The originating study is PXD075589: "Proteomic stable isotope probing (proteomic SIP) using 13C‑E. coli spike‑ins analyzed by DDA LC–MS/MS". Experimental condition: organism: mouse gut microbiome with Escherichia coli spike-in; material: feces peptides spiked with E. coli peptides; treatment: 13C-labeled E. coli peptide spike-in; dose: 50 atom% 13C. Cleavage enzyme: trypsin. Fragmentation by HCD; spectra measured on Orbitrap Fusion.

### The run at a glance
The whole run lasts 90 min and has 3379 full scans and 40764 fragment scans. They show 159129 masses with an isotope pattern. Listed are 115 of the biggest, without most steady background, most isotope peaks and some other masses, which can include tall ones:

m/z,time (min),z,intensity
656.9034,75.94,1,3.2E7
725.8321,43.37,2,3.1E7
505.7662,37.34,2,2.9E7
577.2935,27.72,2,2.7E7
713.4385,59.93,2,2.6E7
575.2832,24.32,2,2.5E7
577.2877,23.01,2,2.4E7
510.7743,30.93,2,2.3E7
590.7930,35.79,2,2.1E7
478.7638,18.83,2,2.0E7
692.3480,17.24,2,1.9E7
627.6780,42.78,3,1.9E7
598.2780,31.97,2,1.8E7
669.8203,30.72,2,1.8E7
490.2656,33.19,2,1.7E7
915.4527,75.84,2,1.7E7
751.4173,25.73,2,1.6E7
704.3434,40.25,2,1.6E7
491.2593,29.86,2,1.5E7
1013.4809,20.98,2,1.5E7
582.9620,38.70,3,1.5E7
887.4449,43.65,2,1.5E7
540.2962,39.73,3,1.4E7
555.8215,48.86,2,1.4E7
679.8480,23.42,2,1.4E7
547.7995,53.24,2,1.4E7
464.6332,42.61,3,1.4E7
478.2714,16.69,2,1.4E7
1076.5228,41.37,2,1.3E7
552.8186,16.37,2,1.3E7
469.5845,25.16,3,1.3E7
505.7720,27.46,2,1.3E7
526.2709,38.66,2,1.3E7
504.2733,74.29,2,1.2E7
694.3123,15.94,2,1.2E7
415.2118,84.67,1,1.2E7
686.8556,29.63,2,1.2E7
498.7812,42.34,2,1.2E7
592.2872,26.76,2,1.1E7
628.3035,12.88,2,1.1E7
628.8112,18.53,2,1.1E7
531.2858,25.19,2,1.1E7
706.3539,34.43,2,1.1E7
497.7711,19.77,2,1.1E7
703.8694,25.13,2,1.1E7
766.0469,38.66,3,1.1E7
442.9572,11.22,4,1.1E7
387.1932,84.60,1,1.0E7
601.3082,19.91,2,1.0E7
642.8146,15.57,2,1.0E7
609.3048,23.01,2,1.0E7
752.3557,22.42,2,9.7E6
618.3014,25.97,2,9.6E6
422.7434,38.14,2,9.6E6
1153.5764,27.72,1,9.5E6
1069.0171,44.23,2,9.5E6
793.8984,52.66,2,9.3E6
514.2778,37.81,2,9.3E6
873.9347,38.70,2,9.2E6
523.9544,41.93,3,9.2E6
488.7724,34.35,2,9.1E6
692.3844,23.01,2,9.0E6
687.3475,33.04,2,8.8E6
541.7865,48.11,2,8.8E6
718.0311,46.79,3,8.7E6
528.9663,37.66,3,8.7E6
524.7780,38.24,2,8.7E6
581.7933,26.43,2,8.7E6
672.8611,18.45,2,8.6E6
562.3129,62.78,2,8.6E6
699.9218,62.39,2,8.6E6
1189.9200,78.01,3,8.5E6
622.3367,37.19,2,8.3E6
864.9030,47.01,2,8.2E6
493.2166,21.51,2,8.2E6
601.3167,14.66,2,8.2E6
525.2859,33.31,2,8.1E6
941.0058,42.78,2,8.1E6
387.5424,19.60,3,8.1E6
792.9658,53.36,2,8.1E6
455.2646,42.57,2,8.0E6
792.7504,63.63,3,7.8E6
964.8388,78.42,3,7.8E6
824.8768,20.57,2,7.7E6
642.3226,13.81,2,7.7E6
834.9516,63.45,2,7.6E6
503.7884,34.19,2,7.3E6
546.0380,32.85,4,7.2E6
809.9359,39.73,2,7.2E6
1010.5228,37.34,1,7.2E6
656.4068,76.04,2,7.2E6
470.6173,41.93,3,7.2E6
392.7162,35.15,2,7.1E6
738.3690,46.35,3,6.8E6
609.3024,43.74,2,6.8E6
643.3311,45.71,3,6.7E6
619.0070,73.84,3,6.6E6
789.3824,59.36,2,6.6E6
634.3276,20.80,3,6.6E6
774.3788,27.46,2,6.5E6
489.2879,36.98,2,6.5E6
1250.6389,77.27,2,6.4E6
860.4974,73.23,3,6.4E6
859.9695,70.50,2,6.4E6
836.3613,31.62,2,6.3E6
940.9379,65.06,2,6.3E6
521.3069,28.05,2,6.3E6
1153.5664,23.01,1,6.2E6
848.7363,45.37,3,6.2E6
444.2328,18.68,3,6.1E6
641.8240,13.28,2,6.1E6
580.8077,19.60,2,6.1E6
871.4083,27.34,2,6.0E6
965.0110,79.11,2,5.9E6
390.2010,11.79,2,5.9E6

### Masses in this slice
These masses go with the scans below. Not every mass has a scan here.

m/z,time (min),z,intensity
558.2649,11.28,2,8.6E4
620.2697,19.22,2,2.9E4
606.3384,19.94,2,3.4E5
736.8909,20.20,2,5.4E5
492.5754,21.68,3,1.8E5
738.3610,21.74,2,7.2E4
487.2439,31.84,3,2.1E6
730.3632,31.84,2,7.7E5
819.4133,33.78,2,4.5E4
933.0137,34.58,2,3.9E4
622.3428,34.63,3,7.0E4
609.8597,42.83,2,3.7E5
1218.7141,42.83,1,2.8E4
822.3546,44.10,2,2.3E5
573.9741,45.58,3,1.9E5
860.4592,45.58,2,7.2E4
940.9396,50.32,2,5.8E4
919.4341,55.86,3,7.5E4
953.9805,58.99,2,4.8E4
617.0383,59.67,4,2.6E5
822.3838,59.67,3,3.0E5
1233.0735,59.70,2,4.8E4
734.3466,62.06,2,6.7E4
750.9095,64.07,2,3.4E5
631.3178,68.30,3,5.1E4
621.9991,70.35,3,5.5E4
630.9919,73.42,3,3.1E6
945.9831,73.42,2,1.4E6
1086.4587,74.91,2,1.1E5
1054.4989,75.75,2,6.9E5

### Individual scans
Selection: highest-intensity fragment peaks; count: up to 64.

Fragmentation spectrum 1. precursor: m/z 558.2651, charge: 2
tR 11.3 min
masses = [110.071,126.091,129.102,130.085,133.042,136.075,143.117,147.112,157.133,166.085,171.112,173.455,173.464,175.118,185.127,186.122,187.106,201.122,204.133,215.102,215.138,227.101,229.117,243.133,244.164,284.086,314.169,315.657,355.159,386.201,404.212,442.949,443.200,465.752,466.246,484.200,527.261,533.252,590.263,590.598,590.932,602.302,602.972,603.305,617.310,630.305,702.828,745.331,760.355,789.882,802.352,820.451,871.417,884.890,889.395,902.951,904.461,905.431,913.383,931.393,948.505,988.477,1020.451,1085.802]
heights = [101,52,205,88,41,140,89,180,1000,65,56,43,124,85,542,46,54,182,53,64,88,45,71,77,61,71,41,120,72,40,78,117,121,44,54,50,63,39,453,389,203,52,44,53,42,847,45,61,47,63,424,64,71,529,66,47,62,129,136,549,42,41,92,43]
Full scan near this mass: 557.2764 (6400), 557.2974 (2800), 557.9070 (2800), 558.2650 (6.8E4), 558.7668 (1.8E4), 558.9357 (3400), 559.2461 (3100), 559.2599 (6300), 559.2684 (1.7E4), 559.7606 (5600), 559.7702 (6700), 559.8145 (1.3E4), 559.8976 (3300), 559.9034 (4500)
Peaks accounted for:
m/z 147.11: y1
m/z 404.21: y3
m/z 533.25: y4
m/z 630.31: y5
m/z 315.66: y5++
m/z 745.33: y6
m/z 802.35: y7
m/z 931.39: y8
m/z 185.13: b2
m/z 314.17: b3
m/z 129.10: y1-H2O
m/z 130.09: y1-NH3
m/z 386.20: y3-H2O
m/z 913.38: y8-H2O
m/z 157.13: a2
m/z 215.14: LE-CO internal
m/z 227.10: PE internal
m/z 243.13: LE internal
m/z 355.16: PEQ internal
m/z 484.20: PEQE internal
Likeliest peptide: ALEGDPEQEK
Confidence: secure

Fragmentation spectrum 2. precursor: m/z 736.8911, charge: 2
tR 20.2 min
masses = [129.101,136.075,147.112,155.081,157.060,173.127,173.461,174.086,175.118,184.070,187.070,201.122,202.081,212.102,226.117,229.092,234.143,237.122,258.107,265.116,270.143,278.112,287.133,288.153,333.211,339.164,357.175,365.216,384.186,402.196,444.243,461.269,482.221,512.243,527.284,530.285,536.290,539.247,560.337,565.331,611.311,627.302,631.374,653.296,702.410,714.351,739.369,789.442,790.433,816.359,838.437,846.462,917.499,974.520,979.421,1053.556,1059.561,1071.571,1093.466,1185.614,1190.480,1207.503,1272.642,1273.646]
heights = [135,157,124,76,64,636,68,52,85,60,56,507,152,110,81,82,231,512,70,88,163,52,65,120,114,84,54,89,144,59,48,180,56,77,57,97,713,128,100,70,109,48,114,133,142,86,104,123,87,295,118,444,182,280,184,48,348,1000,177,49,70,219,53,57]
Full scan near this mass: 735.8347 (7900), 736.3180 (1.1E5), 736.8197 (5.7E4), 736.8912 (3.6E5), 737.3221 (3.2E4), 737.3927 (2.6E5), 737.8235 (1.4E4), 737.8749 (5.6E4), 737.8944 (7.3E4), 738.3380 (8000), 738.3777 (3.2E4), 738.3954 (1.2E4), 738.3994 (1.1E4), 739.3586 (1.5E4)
Peaks accounted for:
m/z 147.11: y1
m/z 234.14: y2
m/z 333.21: y3
m/z 461.27: y4
m/z 560.34: y5
m/z 631.37: y6
m/z 702.41: y7
m/z 789.44: y8
m/z 846.46: y9
m/z 917.50: y10
m/z 974.52: y11
m/z 1071.57: y12
m/z 536.29: y12++
m/z 1185.61: y13
m/z 1272.64: y14
m/z 201.12: b2
m/z 288.15: b3
m/z 402.20: b4
m/z 627.30: b7
m/z 129.10: y1-H2O
m/z 444.24: y4-NH3
m/z 1053.56: y12-H2O
m/z 527.28: y12-H2O++
m/z 270.14: b3-H2O
m/z 384.19: b4-H2O
m/z 482.22: b5-NH3
m/z 539.25: b6-NH3
m/z 173.13: a2
m/z 155.08: PG internal
m/z 174.09: SN-CO internal
m/z 184.07: SN-H2O internal
m/z 202.08: SN internal
m/z 212.10: NP internal
m/z 226.12: PGA internal
m/z 287.13: AGSA internal
m/z 1273.65: y14 isotope
Likeliest peptide: SLSNPGAGSAAVQVSK
Confidence: secure

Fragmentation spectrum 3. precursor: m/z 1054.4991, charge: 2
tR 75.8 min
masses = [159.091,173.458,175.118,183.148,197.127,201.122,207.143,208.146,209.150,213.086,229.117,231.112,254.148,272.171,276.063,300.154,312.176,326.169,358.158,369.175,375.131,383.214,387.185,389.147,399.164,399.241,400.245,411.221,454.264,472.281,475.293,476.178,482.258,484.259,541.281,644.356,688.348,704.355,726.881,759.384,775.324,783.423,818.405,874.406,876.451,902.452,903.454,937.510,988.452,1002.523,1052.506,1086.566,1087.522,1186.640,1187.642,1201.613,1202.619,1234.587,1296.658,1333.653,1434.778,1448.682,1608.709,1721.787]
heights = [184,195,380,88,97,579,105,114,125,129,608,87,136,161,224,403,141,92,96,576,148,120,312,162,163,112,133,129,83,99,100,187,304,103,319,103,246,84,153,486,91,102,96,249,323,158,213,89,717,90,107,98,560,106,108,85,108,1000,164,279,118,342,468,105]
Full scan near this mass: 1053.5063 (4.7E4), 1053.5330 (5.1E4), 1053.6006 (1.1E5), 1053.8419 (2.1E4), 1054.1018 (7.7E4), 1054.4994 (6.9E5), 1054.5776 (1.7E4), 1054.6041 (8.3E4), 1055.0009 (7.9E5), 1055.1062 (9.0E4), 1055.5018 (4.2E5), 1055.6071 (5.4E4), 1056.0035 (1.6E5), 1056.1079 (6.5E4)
Peaks accounted for:
m/z 175.12: y1
m/z 312.18: y2
m/z 383.21: y3
m/z 484.26: y4
m/z 541.28: y5
m/z 688.35: y6
m/z 759.38: y7
m/z 988.45: y9
m/z 1087.52: y10
m/z 1333.65: y12
m/z 1448.68: y13
m/z 1608.71: y14
m/z 1721.79: y15
m/z 300.15: b3
m/z 387.19: b4
m/z 775.32: b7
m/z 369.18: b4-H2O
m/z 482.26: b5-H2O
m/z 201.12: SL internal
m/z 276.06: C[Carbamidomethyl]D internal
m/z 375.13: C[Carbamidomethyl]DV internal
m/z 389.15: LC[Carbamidomethyl]D internal
m/z 476.18: SLC[Carbamidomethyl]D internal
Likeliest peptide: ELGSLC[Carbamidomethyl]DVFVNDAFGTAHR
Confidence: favoured

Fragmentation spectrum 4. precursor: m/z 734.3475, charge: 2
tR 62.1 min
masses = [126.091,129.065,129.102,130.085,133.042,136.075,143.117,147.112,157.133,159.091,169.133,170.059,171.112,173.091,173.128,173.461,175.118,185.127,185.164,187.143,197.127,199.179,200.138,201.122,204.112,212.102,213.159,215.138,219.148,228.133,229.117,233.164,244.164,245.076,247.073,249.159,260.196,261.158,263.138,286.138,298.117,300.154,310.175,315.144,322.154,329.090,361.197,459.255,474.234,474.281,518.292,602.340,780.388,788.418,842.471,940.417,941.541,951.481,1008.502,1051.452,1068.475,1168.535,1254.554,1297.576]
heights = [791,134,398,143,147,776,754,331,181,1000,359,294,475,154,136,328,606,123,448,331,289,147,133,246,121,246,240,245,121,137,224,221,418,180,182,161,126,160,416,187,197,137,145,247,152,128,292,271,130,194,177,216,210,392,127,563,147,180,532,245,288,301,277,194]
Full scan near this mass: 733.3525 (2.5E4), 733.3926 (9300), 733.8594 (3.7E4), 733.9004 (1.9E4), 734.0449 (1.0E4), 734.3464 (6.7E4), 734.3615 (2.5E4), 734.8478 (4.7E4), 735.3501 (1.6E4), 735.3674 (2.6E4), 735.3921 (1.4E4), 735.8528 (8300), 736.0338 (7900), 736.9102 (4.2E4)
Peaks accounted for:
m/z 175.12: y1
m/z 361.20: y2
m/z 474.28: y3
m/z 602.34: y4
m/z 788.42: y5
m/z 951.48: y6
m/z 1008.50: y7
m/z 1168.54: y8
m/z 1297.58: y9
m/z 171.11: b2
m/z 300.15: b3
m/z 143.12: a2
m/z 133.04: Imm-C(cam)
m/z 136.08: Imm-Y
m/z 159.09: Imm-W
Likeliest peptide: AVEC[Carbamidomethyl]GYWQLWR
Confidence: favoured

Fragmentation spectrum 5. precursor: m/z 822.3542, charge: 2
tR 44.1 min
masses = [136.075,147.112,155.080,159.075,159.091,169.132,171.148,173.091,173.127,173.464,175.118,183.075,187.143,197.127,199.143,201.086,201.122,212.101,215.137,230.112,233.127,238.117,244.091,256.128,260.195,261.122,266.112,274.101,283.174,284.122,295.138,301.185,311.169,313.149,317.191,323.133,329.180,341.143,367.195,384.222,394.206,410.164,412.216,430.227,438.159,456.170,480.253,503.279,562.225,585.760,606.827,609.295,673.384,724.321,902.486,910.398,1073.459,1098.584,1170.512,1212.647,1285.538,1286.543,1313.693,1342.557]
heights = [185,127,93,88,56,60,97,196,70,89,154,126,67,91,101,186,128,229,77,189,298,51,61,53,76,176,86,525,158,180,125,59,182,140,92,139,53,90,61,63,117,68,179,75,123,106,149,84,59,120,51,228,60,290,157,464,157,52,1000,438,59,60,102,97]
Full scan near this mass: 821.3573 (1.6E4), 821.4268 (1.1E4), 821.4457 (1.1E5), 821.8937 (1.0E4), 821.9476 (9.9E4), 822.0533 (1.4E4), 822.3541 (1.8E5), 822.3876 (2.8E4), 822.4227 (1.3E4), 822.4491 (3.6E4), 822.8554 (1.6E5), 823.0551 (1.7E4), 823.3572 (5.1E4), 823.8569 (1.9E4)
Peaks accounted for:
m/z 175.12: y1
m/z 317.19: y3
m/z 480.25: y4
m/z 609.30: y5
m/z 724.32: y6
m/z 910.40: y7
m/z 1073.46: y8
m/z 1170.51: y9
m/z 585.76: y9++
m/z 1285.54: y10
m/z 1342.56: y11
m/z 201.09: b2
m/z 183.08: b2-H2O
m/z 284.12: b3-H2O
m/z 341.14: b4-H2O
m/z 456.17: b5-H2O
m/z 173.09: a2
m/z 159.08: TG internal
m/z 212.10: ATG-H2O internal
m/z 230.11: ATG internal
m/z 233.13: PY-CO internal
m/z 261.12: PY internal
m/z 274.10: TGD internal
m/z 562.23: DPYW internal
m/z 136.08: Imm-Y
m/z 159.09: Imm-W
m/z 1286.54: y10 isotope
Likeliest peptide: EATGDPYWDEYAAR
Confidence: secure

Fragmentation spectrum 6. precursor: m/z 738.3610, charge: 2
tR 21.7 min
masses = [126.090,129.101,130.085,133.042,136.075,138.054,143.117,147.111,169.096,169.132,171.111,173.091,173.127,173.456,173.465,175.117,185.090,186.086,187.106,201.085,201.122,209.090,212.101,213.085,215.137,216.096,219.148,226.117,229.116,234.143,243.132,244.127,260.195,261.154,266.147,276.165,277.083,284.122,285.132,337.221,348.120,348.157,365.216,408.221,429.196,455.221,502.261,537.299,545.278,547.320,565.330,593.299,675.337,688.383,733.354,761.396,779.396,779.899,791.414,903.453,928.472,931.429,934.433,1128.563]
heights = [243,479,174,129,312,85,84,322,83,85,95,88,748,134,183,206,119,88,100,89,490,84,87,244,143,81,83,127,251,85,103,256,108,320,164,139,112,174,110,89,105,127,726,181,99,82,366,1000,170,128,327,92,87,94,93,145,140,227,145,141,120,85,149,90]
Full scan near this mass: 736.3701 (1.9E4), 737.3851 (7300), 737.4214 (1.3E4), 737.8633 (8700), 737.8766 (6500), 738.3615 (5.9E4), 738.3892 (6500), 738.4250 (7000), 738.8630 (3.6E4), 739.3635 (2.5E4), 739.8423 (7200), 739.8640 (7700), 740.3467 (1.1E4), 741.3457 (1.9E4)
Peaks accounted for:
m/z 147.11: y1
m/z 261.15: y2
m/z 408.22: y3
m/z 545.28: y4
m/z 791.41: y6
m/z 928.47: y7
m/z 201.12: b2
m/z 348.16: b3
m/z 931.43: b8
m/z 129.10: y1-H2O
m/z 130.09: y1-NH3
m/z 244.13: y2-NH3
m/z 173.13: a2
m/z 348.12: M[Oxidation]EA internal
Likeliest peptide: SIM[Oxidation]EAHFVHFNK
Confidence: secure

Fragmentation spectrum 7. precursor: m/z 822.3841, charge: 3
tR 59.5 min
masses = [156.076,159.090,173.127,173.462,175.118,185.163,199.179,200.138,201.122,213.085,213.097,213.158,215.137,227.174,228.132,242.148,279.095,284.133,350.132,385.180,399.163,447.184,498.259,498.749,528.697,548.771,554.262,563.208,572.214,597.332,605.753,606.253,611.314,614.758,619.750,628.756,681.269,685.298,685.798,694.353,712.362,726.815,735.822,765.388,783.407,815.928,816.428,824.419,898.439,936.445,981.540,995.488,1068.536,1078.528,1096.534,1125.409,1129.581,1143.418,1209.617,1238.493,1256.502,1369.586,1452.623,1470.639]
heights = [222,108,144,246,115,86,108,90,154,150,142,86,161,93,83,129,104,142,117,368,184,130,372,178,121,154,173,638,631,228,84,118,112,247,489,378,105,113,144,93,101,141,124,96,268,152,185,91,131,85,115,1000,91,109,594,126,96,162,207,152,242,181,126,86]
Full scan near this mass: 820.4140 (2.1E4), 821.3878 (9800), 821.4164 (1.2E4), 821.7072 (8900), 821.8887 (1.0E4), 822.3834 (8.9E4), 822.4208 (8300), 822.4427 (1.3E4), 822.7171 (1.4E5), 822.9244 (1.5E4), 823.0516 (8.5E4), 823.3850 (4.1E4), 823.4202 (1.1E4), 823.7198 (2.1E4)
Peaks accounted for:
m/z 156.08: y1
m/z 213.10: y2
m/z 284.13: y3
m/z 385.18: y4
m/z 498.26: y5
m/z 597.33: y6
m/z 783.41: y7
m/z 898.44: y8
m/z 995.49: y9
m/z 1096.53: y10
m/z 548.77: y10++
m/z 1209.62: y11
m/z 681.27: b6
m/z 528.70: b10++
m/z 1143.42: b11
m/z 572.21: b11++
m/z 1256.50: b12
m/z 628.76: b12++
m/z 1369.59: b13
m/z 685.30: b13++
m/z 1470.64: b14
m/z 735.82: b14++
m/z 1078.53: y10-H2O
m/z 1125.41: b11-H2O
m/z 563.21: b11-H2O++
m/z 1238.49: b12-H2O
m/z 619.75: b12-H2O++
m/z 1452.62: b14-H2O
m/z 726.82: b14-H2O++
m/z 173.13: SL-CO internal
m/z 185.16: VL-CO internal
m/z 199.18: LI-CO internal
m/z 201.12: SL internal
m/z 213.09: PD internal
m/z 213.16: VL internal
m/z 215.14: IT internal
m/z 227.17: LI internal
m/z 399.16: PDW internal
m/z 611.31: PDWVL internal
m/z 712.36: PDWVLT internal
m/z 159.09: Imm-W
m/z 685.80: b13++ isotope
Likeliest peptide: DGSFHHTC[Carbamidomethyl]GGSLITPDWVLTAGH
Confidence: secure

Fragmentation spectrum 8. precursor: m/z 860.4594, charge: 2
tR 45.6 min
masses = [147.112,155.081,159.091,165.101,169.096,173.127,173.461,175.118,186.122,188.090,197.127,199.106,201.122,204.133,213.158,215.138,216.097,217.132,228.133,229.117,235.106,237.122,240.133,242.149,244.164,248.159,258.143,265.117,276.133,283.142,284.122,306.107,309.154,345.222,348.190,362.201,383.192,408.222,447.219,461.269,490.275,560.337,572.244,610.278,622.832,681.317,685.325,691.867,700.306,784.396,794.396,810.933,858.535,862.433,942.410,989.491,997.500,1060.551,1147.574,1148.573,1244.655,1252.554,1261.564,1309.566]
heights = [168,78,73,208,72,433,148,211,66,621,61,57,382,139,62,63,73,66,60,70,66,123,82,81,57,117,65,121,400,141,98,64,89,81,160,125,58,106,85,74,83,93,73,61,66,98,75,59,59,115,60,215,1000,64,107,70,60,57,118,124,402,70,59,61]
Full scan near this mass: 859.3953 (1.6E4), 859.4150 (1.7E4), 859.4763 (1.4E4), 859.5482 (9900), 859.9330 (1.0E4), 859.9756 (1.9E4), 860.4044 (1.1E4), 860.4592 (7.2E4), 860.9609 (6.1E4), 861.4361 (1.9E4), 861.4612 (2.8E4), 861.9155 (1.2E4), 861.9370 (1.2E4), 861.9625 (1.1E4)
Peaks accounted for:
m/z 147.11: y1
m/z 248.16: y2
m/z 362.20: y3
m/z 461.27: y4
m/z 560.34: y5
m/z 1244.66: y11
m/z 622.83: y11++
m/z 201.12: b2
m/z 348.19: b3
m/z 173.13: a2
m/z 572.24: PSSYH internal
m/z 685.33: PSSYHI internal
Likeliest peptide: SIFQPSSYHIVVNTK
Confidence: secure

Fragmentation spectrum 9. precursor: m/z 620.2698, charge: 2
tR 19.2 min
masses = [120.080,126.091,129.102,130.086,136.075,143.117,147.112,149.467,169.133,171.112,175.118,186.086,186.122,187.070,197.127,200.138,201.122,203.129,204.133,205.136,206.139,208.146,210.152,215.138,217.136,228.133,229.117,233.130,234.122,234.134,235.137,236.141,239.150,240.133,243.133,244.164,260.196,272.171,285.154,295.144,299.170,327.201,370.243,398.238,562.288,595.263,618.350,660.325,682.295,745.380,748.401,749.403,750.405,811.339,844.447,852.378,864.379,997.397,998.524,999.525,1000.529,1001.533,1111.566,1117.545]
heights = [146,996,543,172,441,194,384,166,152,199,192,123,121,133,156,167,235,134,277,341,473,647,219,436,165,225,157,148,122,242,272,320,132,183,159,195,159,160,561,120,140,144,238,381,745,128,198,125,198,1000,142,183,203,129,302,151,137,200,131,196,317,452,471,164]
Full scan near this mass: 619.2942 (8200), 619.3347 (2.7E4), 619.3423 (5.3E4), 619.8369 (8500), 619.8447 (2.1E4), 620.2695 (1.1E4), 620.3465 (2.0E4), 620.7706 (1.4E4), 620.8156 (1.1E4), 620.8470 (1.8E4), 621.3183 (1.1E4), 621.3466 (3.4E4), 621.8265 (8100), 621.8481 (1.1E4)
Peaks accounted for:
m/z 175.12: y1
m/z 272.17: y2
m/z 595.26: y4
m/z 682.30: y5
m/z 811.34: y6
m/z 997.40: y8
m/z 243.13: b2
m/z 215.14: a2
m/z 136.08: Imm-Y
Likeliest peptide: ELADESYC[Carbamidomethyl]PR
Confidence: probable

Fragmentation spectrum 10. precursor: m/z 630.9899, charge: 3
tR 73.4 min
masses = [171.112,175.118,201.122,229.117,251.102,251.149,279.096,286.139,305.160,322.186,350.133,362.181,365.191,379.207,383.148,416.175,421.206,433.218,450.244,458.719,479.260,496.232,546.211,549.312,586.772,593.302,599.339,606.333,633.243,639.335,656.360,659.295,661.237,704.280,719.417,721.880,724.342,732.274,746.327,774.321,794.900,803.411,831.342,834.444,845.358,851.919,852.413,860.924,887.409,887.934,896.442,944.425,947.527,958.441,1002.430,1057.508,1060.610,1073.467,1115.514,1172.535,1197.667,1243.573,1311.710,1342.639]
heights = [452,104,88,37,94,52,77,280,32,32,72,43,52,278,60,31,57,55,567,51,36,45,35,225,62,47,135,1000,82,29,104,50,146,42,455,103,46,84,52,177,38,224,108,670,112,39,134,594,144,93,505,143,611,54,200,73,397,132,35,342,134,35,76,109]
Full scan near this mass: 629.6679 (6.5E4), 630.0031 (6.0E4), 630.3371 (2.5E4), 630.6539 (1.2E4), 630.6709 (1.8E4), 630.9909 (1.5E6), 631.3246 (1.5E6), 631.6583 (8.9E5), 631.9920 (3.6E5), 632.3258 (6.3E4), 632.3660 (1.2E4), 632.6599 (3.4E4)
Peaks accounted for:
m/z 175.12: y1
m/z 322.19: y2
m/z 379.21: y3
m/z 450.24: y4
m/z 549.31: y5
m/z 606.33: y6
m/z 719.42: y7
m/z 834.44: y8
m/z 947.53: y9
m/z 1060.61: y10
m/z 1197.67: y11
m/z 599.34: y11++
m/z 1311.71: y12
m/z 656.36: y12++
m/z 721.88: y13++
m/z 803.41: y14++
m/z 860.92: y15++
m/z 896.44: y16++
m/z 171.11: b2
m/z 286.14: b3
m/z 831.34: b7
m/z 416.18: b7++
m/z 944.43: b8
m/z 1057.51: b9
m/z 1172.54: b10
m/z 586.77: b10++
m/z 1342.64: b12
m/z 305.16: y2-NH3
m/z 362.18: y3-NH3
m/z 433.22: y4-NH3
m/z 794.90: y14-NH3++
m/z 851.92: y15-H2O++
m/z 852.41: y15-NH3++
m/z 887.93: y16-NH3++
m/z 201.12: ID-CO internal
m/z 229.12: ID internal
m/z 251.10: DY-CO internal
m/z 251.15: HL internal
m/z 279.10: DY internal
m/z 350.13: ADY internal
m/z 365.19: NHL internal
m/z 383.15: MNH internal
m/z 479.26: HLID internal
m/z 496.23: MNHL internal
m/z 546.21: YMNH internal
Likeliest peptide: VADYMNHLIDIGVAGFR
Confidence: secure

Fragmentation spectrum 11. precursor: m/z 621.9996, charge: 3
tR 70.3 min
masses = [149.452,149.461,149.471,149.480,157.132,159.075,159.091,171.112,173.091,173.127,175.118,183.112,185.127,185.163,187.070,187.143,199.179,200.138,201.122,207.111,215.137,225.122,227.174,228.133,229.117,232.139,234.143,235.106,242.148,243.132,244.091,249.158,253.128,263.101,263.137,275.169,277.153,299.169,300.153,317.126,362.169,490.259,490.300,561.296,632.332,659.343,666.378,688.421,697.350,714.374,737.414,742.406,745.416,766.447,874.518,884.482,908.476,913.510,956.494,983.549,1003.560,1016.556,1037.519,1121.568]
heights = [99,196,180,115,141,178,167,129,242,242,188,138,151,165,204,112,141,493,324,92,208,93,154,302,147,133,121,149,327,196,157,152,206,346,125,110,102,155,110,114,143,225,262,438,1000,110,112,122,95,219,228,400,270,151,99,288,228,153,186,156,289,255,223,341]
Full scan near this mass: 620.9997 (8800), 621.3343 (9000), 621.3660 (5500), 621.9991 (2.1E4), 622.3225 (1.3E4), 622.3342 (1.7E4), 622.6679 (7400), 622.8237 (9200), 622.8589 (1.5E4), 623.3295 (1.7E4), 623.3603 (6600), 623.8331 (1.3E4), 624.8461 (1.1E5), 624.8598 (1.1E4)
Peaks accounted for:
m/z 275.17: y2
m/z 490.26: y4
m/z 561.30: y5
m/z 632.33: y6
m/z 745.42: y7
m/z 908.48: y8
m/z 1037.52: y9
m/z 201.12: b2
m/z 714.37: b7
m/z 956.49: b9
m/z 659.34: y12-H2O++
m/z 183.11: b2-H2O
m/z 697.35: b7-NH3
m/z 173.13: a2
m/z 299.17: NAI internal
Likeliest peptide: ISTVQNAIEYIAANTQK
Confidence: secure

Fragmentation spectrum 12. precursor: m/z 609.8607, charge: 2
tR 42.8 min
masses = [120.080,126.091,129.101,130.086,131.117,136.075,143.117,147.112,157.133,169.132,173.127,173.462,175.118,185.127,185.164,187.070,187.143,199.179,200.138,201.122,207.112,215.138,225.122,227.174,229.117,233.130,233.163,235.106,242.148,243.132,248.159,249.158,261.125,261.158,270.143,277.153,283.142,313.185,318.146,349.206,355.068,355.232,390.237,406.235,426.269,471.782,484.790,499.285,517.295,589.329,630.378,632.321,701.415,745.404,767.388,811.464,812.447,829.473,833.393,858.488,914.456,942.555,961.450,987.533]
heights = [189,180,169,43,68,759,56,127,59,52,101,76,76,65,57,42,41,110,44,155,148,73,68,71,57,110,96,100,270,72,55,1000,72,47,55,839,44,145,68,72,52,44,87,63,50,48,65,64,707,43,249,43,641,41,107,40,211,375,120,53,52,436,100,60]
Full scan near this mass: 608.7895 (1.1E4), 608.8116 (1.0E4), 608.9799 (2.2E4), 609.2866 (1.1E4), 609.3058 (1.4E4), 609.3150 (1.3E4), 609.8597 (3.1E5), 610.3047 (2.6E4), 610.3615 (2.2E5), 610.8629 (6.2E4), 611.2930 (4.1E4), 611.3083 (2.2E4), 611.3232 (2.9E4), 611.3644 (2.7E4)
Peaks accounted for:
m/z 147.11: y1
m/z 248.16: y2
m/z 349.21: y3
m/z 517.30: y5
m/z 630.38: y6
m/z 701.42: y7
m/z 829.47: y8
m/z 942.56: y9
m/z 471.78: y9++
m/z 277.15: b2
m/z 390.24: b3
m/z 589.33: b5
m/z 129.10: y1-H2O
m/z 130.09: y1-NH3
m/z 499.29: y5-H2O
m/z 811.46: y8-H2O
m/z 812.45: y8-NH3
m/z 406.24: y8-H2O++
m/z 249.16: a2
m/z 157.13: AL-CO internal
m/z 185.13: AL internal
m/z 199.18: LL-CO internal
m/z 227.17: LL internal
m/z 242.15: LQ internal
m/z 270.14: PAT internal
m/z 313.19: LQA internal
m/z 355.23: LLQ internal
m/z 426.27: LLQA internal
m/z 136.08: Imm-Y
Likeliest peptide: YLLQALPATTK
Confidence: secure

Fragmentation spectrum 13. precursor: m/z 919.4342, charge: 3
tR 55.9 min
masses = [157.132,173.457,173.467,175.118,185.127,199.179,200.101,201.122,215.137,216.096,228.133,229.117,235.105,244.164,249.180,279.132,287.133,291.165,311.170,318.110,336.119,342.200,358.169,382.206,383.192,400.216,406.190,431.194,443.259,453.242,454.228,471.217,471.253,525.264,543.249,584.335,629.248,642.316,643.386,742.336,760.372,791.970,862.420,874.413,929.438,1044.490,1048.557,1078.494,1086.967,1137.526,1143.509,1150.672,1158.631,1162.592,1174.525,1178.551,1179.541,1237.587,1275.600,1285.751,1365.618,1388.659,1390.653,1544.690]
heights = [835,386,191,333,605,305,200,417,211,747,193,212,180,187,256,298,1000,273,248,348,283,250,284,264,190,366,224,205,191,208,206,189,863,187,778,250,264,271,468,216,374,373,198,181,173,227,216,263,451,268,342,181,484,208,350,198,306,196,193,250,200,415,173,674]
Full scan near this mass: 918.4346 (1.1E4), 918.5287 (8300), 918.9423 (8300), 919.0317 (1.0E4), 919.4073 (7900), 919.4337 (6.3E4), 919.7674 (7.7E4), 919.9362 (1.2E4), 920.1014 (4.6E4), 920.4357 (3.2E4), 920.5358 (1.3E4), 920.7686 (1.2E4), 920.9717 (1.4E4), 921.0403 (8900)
Peaks accounted for:
m/z 291.17: y3
m/z 406.19: y4
m/z 543.25: y5
m/z 642.32: y6
m/z 929.44: y8
m/z 1174.53: y10
m/z 1544.69: y13
m/z 1086.97: y19++
m/z 1143.51: y20++
m/z 185.13: b2
m/z 400.22: b4
m/z 471.25: b5
m/z 584.34: b6
m/z 382.21: b4-H2O
m/z 383.19: b4-NH3
m/z 453.24: b5-H2O
m/z 454.23: b5-NH3
m/z 157.13: a2
m/z 244.16: a3
m/z 443.26: a5
m/z 287.13: SQA internal
Likeliest peptide: AISQAIGEAQQDPC[Carbamidomethyl]IMNTWVHDGSK
Confidence: probable

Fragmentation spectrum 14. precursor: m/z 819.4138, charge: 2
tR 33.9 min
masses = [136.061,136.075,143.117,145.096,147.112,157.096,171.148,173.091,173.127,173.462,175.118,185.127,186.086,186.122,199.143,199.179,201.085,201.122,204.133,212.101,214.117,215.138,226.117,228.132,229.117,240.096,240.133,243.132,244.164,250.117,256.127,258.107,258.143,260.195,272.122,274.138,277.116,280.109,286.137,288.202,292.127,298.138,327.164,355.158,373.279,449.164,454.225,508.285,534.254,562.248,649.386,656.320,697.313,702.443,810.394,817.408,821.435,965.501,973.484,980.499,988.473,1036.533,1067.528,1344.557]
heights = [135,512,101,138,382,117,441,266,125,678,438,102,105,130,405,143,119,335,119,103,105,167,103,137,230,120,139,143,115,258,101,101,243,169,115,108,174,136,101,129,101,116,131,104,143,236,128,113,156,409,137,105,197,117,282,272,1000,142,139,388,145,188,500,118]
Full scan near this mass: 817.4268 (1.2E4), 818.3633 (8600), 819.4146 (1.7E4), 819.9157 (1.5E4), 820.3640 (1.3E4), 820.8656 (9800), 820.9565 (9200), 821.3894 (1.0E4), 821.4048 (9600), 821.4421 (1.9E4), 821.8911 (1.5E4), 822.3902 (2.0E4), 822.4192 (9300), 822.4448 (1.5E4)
Peaks accounted for:
m/z 175.12: y1
m/z 288.20: y2
m/z 508.29: y4
m/z 965.50: y8
m/z 1036.53: y9
m/z 173.09: b2
m/z 274.14: b3
m/z 256.13: b3-H2O
m/z 327.16: b4-H2O
m/z 145.10: a2
m/z 810.39: precursor-H2O++
m/z 136.08: Imm-Y
Likeliest peptide: TATAEQANETIGYIR
Confidence: secure

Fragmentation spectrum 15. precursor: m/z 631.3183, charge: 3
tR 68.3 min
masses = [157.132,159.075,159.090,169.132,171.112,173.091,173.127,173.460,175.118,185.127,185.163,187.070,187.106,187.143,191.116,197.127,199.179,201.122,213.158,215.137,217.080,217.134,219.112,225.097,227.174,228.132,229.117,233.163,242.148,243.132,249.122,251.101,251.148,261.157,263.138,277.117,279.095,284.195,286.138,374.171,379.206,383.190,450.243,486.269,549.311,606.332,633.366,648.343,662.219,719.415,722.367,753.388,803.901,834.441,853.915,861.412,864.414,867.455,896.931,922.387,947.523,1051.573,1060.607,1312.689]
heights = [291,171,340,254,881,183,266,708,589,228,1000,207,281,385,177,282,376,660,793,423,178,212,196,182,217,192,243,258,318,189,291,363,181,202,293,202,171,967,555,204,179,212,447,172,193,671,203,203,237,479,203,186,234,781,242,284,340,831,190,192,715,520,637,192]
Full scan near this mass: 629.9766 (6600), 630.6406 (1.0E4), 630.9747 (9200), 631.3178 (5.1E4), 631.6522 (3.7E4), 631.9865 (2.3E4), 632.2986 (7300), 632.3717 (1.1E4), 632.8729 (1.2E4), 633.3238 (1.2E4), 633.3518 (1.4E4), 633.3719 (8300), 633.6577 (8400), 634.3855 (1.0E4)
Against scan 10, the neutral mass is about 0.99 Da heavier. Recurring here: that scan's y3, y4, y5, y6, y7, y8, y9 and y10. Moved by the same mass, divided by the ion's charge: that scan's y12 to 1312.69, y13++ to 722.37, y14++ to 803.90, y15++ to 861.41, y16++ to 896.93.
Peaks accounted for:
m/z 175.12: y1
m/z 379.21: y3
m/z 450.24: y4
m/z 549.31: y5
m/z 606.33: y6
m/z 719.42: y7
m/z 834.44: y8
m/z 947.52: y9
m/z 1060.61: y10
m/z 1312.69: y12
m/z 722.37: y13++
m/z 803.90: y14++
m/z 861.41: y15++
m/z 896.93: y16++
m/z 171.11: b2
m/z 286.14: b3
m/z 228.13: GVA internal
Likeliest peptide: VADYMN[Deamidated]HLIDIGVAGFR
Confidence: probable

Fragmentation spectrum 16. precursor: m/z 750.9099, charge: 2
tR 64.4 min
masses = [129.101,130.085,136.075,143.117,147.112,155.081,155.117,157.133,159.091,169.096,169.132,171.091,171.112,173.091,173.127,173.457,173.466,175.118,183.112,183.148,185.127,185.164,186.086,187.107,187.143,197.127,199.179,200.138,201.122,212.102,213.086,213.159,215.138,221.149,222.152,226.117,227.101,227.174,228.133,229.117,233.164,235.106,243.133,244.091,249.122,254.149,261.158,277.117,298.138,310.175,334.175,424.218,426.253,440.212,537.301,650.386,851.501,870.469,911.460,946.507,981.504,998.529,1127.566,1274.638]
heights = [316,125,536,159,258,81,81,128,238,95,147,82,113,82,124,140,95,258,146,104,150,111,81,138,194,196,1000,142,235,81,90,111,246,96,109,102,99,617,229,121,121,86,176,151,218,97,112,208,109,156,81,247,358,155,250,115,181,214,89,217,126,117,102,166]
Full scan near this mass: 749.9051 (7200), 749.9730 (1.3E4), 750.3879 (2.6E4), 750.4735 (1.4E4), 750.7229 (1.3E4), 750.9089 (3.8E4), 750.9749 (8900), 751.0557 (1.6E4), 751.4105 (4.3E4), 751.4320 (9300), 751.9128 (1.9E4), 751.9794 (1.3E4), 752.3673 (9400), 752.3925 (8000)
Peaks accounted for:
m/z 147.11: y1
m/z 310.18: y2
m/z 424.22: y3
m/z 537.30: y4
m/z 650.39: y5
m/z 870.47: y7
m/z 998.53: y8
m/z 1127.57: y9
m/z 1274.64: y10
m/z 227.17: b2
m/z 129.10: y1-H2O
m/z 130.09: y1-NH3
m/z 981.50: y8-NH3
m/z 946.51: b8-H2O
m/z 199.18: a2
m/z 334.18: GYI internal
m/z 136.08: Imm-Y
Likeliest peptide: ILFEQGYILNYK
Confidence: secure

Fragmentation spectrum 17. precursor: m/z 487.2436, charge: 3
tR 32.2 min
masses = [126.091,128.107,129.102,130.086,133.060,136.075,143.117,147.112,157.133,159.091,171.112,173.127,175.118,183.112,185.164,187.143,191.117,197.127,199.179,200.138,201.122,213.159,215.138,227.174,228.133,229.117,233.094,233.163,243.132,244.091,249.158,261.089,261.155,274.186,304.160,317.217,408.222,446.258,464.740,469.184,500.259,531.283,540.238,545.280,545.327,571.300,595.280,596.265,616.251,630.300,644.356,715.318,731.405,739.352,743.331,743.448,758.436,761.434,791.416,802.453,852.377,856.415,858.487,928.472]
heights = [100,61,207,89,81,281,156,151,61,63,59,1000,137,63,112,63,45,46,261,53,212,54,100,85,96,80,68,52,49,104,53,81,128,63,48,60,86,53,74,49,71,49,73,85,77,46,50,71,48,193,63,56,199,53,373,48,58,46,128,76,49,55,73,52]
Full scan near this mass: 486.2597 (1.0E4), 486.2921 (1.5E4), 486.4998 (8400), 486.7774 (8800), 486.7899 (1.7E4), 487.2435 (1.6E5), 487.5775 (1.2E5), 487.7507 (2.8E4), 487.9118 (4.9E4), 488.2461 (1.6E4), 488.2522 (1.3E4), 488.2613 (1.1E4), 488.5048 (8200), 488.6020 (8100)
Against scan 6, the neutral mass is about 16.00 Da lighter. Shared peaks include that scan's b2, y1, y2, y3, y4, y6 and y7.
Peaks accounted for:
m/z 147.11: y1
m/z 261.16: y2
m/z 408.22: y3
m/z 545.28: y4
m/z 791.42: y6
m/z 928.47: y7
m/z 464.74: y7++
m/z 500.26: y8++
m/z 630.30: y10++
m/z 201.12: b2
m/z 129.10: y1-H2O
m/z 130.09: y1-NH3
m/z 183.11: b2-H2O
m/z 173.13: a2
m/z 469.18: MEAH internal
Likeliest peptide: SIMEAHFVHFNK
Confidence: secure

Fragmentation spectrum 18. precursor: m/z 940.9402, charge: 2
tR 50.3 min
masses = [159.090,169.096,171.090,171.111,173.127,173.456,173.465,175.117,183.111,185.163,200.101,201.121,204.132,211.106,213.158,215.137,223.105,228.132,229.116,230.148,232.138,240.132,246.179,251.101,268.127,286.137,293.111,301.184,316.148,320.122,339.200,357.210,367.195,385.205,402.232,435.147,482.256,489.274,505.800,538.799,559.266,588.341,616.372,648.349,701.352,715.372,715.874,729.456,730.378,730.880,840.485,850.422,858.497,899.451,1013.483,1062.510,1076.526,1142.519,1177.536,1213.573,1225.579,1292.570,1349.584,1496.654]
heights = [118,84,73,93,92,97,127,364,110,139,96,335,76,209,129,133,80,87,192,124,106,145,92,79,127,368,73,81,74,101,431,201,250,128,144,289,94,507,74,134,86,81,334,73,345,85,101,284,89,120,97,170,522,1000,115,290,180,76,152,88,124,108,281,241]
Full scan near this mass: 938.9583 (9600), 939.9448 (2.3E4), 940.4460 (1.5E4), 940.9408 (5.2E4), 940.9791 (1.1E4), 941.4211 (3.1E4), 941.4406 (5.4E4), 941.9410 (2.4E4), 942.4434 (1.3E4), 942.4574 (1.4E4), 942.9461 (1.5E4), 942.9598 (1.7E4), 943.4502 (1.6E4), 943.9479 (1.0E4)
Peaks accounted for:
m/z 175.12: y1
m/z 489.27: y5
m/z 701.35: y7
m/z 899.45: y9
m/z 1062.51: y10
m/z 1177.54: y11
m/z 1292.57: y12
m/z 1349.58: y13
m/z 1496.65: y14
m/z 229.12: b2
m/z 286.14: b3
m/z 385.21: b4
m/z 211.11: b2-H2O
m/z 268.13: b3-H2O
m/z 367.20: b4-H2O
m/z 201.12: a2
m/z 357.21: a4
m/z 320.12: FGD internal
m/z 435.15: FGDD internal
Likeliest peptide: EVGVFGDDYPTPDGTGVR
Confidence: secure
Likely interfering peptide: YSISNTAEYGDYITGPK/2 at m/z 939.94, with b2 251.10, y3 301.18, y4 402.23, y8 850.42, y9 1013.48, y10 1142.52

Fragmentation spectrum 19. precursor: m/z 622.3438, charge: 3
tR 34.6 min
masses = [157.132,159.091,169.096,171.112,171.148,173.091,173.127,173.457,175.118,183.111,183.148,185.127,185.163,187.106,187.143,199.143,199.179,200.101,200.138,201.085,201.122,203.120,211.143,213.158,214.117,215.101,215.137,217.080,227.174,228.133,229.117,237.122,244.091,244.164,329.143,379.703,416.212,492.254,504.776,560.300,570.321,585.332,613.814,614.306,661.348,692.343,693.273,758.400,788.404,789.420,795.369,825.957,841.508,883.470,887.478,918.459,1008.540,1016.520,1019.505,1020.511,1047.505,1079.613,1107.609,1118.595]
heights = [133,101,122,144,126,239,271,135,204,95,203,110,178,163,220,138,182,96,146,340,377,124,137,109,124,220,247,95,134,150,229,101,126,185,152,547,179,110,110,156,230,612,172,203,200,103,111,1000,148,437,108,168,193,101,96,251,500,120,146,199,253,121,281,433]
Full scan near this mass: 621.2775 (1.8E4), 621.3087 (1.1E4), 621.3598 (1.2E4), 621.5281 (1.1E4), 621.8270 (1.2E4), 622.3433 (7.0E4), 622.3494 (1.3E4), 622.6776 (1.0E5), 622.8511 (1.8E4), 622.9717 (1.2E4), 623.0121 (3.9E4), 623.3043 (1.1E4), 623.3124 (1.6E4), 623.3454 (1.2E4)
Peaks accounted for:
m/z 560.30: y5
m/z 661.35: y6
m/z 758.40: y7
m/z 379.70: y7++
m/z 825.96: y15++
m/z 883.47: y16++
m/z 215.10: b2
m/z 329.14: b3
m/z 1008.54: b9
m/z 504.78: b9++
m/z 1107.61: b10
m/z 187.11: a2
m/z 1079.61: a10
Likeliest peptide: VDNLERPIAVPTGEQVK
Confidence: probable

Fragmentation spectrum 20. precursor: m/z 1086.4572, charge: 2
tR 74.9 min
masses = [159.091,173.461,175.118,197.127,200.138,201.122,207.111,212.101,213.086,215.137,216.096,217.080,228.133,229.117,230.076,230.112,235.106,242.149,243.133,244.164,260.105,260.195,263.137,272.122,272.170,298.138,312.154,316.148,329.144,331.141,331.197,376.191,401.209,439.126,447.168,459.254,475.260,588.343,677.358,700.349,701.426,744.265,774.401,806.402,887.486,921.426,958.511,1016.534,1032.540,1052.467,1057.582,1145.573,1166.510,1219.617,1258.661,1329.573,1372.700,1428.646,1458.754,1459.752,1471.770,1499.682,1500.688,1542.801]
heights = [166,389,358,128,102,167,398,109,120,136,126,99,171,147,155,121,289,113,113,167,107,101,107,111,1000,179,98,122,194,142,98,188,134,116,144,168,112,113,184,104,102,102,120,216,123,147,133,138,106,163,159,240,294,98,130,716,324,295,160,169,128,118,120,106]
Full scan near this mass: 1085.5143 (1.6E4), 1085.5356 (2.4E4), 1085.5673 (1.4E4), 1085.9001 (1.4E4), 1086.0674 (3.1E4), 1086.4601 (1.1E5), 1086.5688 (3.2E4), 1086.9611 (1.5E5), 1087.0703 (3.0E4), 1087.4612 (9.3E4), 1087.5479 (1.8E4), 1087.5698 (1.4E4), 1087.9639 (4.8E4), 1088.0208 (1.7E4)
Peaks accounted for:
m/z 175.12: y1
m/z 272.17: y2
m/z 401.21: y3
m/z 677.36: y5
m/z 806.40: y6
m/z 921.43: y7
m/z 1052.47: y8
m/z 1166.51: y9
m/z 1329.57: y10
m/z 1428.65: y11
m/z 1499.68: y12
m/z 235.11: b2
m/z 744.27: b6
m/z 207.11: a2
m/z 331.14: C[Carbamidomethyl]AV internal
m/z 439.13: YDC[Carbamidomethyl] internal
m/z 1500.69: y12 isotope
Likeliest peptide: SFYDC[Carbamidomethyl]AVYNMDEYLEPR
Confidence: secure

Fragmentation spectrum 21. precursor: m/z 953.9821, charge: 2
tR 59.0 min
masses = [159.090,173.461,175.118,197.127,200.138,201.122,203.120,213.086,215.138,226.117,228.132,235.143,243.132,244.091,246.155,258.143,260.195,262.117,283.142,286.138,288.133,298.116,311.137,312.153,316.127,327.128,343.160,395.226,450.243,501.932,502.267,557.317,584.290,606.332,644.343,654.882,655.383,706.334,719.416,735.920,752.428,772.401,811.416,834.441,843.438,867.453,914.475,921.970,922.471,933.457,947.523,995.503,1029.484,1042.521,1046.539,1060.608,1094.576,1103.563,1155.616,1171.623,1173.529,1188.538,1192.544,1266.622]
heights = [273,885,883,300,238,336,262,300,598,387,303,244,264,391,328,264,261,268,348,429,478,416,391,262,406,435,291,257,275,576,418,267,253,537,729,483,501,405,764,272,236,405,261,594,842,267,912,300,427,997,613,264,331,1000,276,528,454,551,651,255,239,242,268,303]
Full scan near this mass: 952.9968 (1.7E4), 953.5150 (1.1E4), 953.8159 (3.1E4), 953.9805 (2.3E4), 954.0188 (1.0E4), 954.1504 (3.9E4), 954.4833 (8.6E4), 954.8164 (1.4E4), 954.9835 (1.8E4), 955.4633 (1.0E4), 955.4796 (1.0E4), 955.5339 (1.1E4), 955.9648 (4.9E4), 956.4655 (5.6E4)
Compared with scan 10, the neutral mass is about 16.00 Da heavier. Recurring here: that scan's b3, y1, y4, y6, y7, y8, y9 and y10. Shifted by that mass: scan 10's b10 to 1188.54.
Peaks accounted for:
m/z 175.12: y1
m/z 450.24: y4
m/z 606.33: y6
m/z 719.42: y7
m/z 834.44: y8
m/z 947.52: y9
m/z 1060.61: y10
m/z 286.14: b3
m/z 1188.54: b10
m/z 258.14: a3
m/z 921.97: precursor-CH4SO++
m/z 922.47: precursor-CH4SO++ isotope
Likeliest peptide: VADYM[Oxidation]NHLIDIGVAGFR
Confidence: secure

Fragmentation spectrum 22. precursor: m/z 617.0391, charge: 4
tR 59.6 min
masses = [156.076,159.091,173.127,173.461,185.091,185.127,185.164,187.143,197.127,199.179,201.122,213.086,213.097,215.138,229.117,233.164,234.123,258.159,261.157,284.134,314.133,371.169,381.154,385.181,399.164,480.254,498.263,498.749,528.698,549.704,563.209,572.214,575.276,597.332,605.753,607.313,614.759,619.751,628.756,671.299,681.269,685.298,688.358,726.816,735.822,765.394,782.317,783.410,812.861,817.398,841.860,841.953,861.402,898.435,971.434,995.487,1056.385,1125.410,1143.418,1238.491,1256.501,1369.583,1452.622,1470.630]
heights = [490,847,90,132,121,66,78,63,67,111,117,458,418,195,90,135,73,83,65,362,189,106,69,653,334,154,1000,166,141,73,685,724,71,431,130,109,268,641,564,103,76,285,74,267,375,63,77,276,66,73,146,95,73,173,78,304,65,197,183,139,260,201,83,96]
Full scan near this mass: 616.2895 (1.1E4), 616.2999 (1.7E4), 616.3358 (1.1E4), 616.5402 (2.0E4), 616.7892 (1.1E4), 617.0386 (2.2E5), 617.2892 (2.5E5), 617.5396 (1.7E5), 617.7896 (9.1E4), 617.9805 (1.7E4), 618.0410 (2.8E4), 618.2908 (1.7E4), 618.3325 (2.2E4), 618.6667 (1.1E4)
The same neutral mass as scan 7, at another charge and at about the same time. Shared peaks include that scan's y2, y3, y4, y5, y6, y7, y8 and y9.
Peaks accounted for:
m/z 156.08: y1
m/z 213.10: y2
m/z 284.13: y3
m/z 385.18: y4
m/z 498.26: y5
m/z 597.33: y6
m/z 783.41: y7
m/z 898.44: y8
m/z 995.49: y9
m/z 681.27: b6
m/z 782.32: b7
m/z 1056.39: b10
m/z 528.70: b10++
m/z 1143.42: b11
m/z 572.21: b11++
m/z 1256.50: b12
m/z 628.76: b12++
m/z 1369.58: b13
m/z 685.30: b13++
m/z 1470.63: b14
m/z 735.82: b14++
m/z 841.86: b16++
m/z 480.25: y5-H2O
m/z 765.39: y7-H2O
m/z 1125.41: b11-H2O
m/z 563.21: b11-H2O++
m/z 1238.49: b12-H2O
m/z 619.75: b12-H2O++
m/z 1452.62: b14-H2O
m/z 726.82: b14-H2O++
m/z 173.13: SL-CO internal
m/z 185.09: PD-CO internal
m/z 187.14: IT-CO internal
m/z 197.13: IT-H2O internal
m/z 201.12: SL internal
m/z 213.09: PD internal
m/z 215.14: IT internal
m/z 314.13: TPD internal
m/z 399.16: PDW internal
m/z 159.09: Imm-W
Likeliest peptide: DGSFHHTC[Carbamidomethyl]GGSLITPDWVLTAGH
Confidence: secure

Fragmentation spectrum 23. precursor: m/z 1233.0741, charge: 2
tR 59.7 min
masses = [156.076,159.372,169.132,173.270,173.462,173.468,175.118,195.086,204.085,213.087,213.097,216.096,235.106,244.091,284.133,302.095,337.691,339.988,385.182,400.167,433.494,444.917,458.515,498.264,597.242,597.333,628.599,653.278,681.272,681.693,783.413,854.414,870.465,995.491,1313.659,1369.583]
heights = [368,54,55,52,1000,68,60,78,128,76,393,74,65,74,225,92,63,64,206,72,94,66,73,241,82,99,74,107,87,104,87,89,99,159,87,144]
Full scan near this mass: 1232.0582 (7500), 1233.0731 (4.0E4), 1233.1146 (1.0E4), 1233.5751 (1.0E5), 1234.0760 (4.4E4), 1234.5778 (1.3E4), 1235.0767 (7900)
Same neutral mass as scan 7, at another charge and at about the same time. The peaks in common include scan 7's y1, y2, y3, y4, y5, y6, y7 and y9.
Peaks accounted for:
m/z 156.08: y1
m/z 213.10: y2
m/z 284.13: y3
m/z 385.18: y4
m/z 498.26: y5
m/z 597.33: y6
m/z 783.41: y7
m/z 995.49: y9
m/z 681.27: b6
m/z 1369.58: b13
m/z 195.09: y2-H2O
m/z 653.28: a6
m/z 213.09: PD internal
m/z 235.11: SF internal
Likeliest peptide: DGSFHHTC[Carbamidomethyl]GGSLITPDWVLTAGH
Confidence: probable

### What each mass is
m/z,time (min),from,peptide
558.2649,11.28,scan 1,ALEGDPEQEK
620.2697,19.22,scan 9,ELADESYC[Carbamidomethyl]PR
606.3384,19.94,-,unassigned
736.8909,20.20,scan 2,SLSNPGAGSAAVQVSK
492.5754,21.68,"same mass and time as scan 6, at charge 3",SIM[Oxidation]EAHFVHFNK
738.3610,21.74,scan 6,SIM[Oxidation]EAHFVHFNK
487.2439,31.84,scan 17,SIMEAHFVHFNK
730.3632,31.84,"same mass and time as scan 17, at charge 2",SIMEAHFVHFNK
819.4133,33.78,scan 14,TATAEQANETIGYIR
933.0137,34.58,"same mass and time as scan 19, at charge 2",VDNLERPIAVPTGEQVK
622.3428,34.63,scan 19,VDNLERPIAVPTGEQVK
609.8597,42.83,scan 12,YLLQALPATTK
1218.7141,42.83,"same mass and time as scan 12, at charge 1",YLLQALPATTK
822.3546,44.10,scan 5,EATGDPYWDEYAAR
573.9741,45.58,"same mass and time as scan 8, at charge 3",SIFQPSSYHIVVNTK
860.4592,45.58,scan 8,SIFQPSSYHIVVNTK
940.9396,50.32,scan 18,EVGVFGDDYPTPDGTGVR
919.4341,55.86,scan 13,AISQAIGEAQQDPC[Carbamidomethyl]IMNTWVHDGSK
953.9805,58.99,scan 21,VADYM[Oxidation]NHLIDIGVAGFR
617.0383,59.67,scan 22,DGSFHHTC[Carbamidomethyl]GGSLITPDWVLTAGH
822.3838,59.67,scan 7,DGSFHHTC[Carbamidomethyl]GGSLITPDWVLTAGH
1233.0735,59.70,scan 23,DGSFHHTC[Carbamidomethyl]GGSLITPDWVLTAGH
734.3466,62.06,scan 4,AVEC[Carbamidomethyl]GYWQLWR (uncertain)
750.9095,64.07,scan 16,ILFEQGYILNYK
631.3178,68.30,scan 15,VADYMN[Deamidated]HLIDIGVAGFR
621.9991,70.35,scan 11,ISTVQNAIEYIAANTQK
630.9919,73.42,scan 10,VADYMNHLIDIGVAGFR
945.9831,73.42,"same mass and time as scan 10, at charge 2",VADYMNHLIDIGVAGFR
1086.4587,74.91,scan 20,SFYDC[Carbamidomethyl]AVYNMDEYLEPR
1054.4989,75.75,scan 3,ELGSLC[Carbamidomethyl]DVFVNDAFGTAHR (uncertain)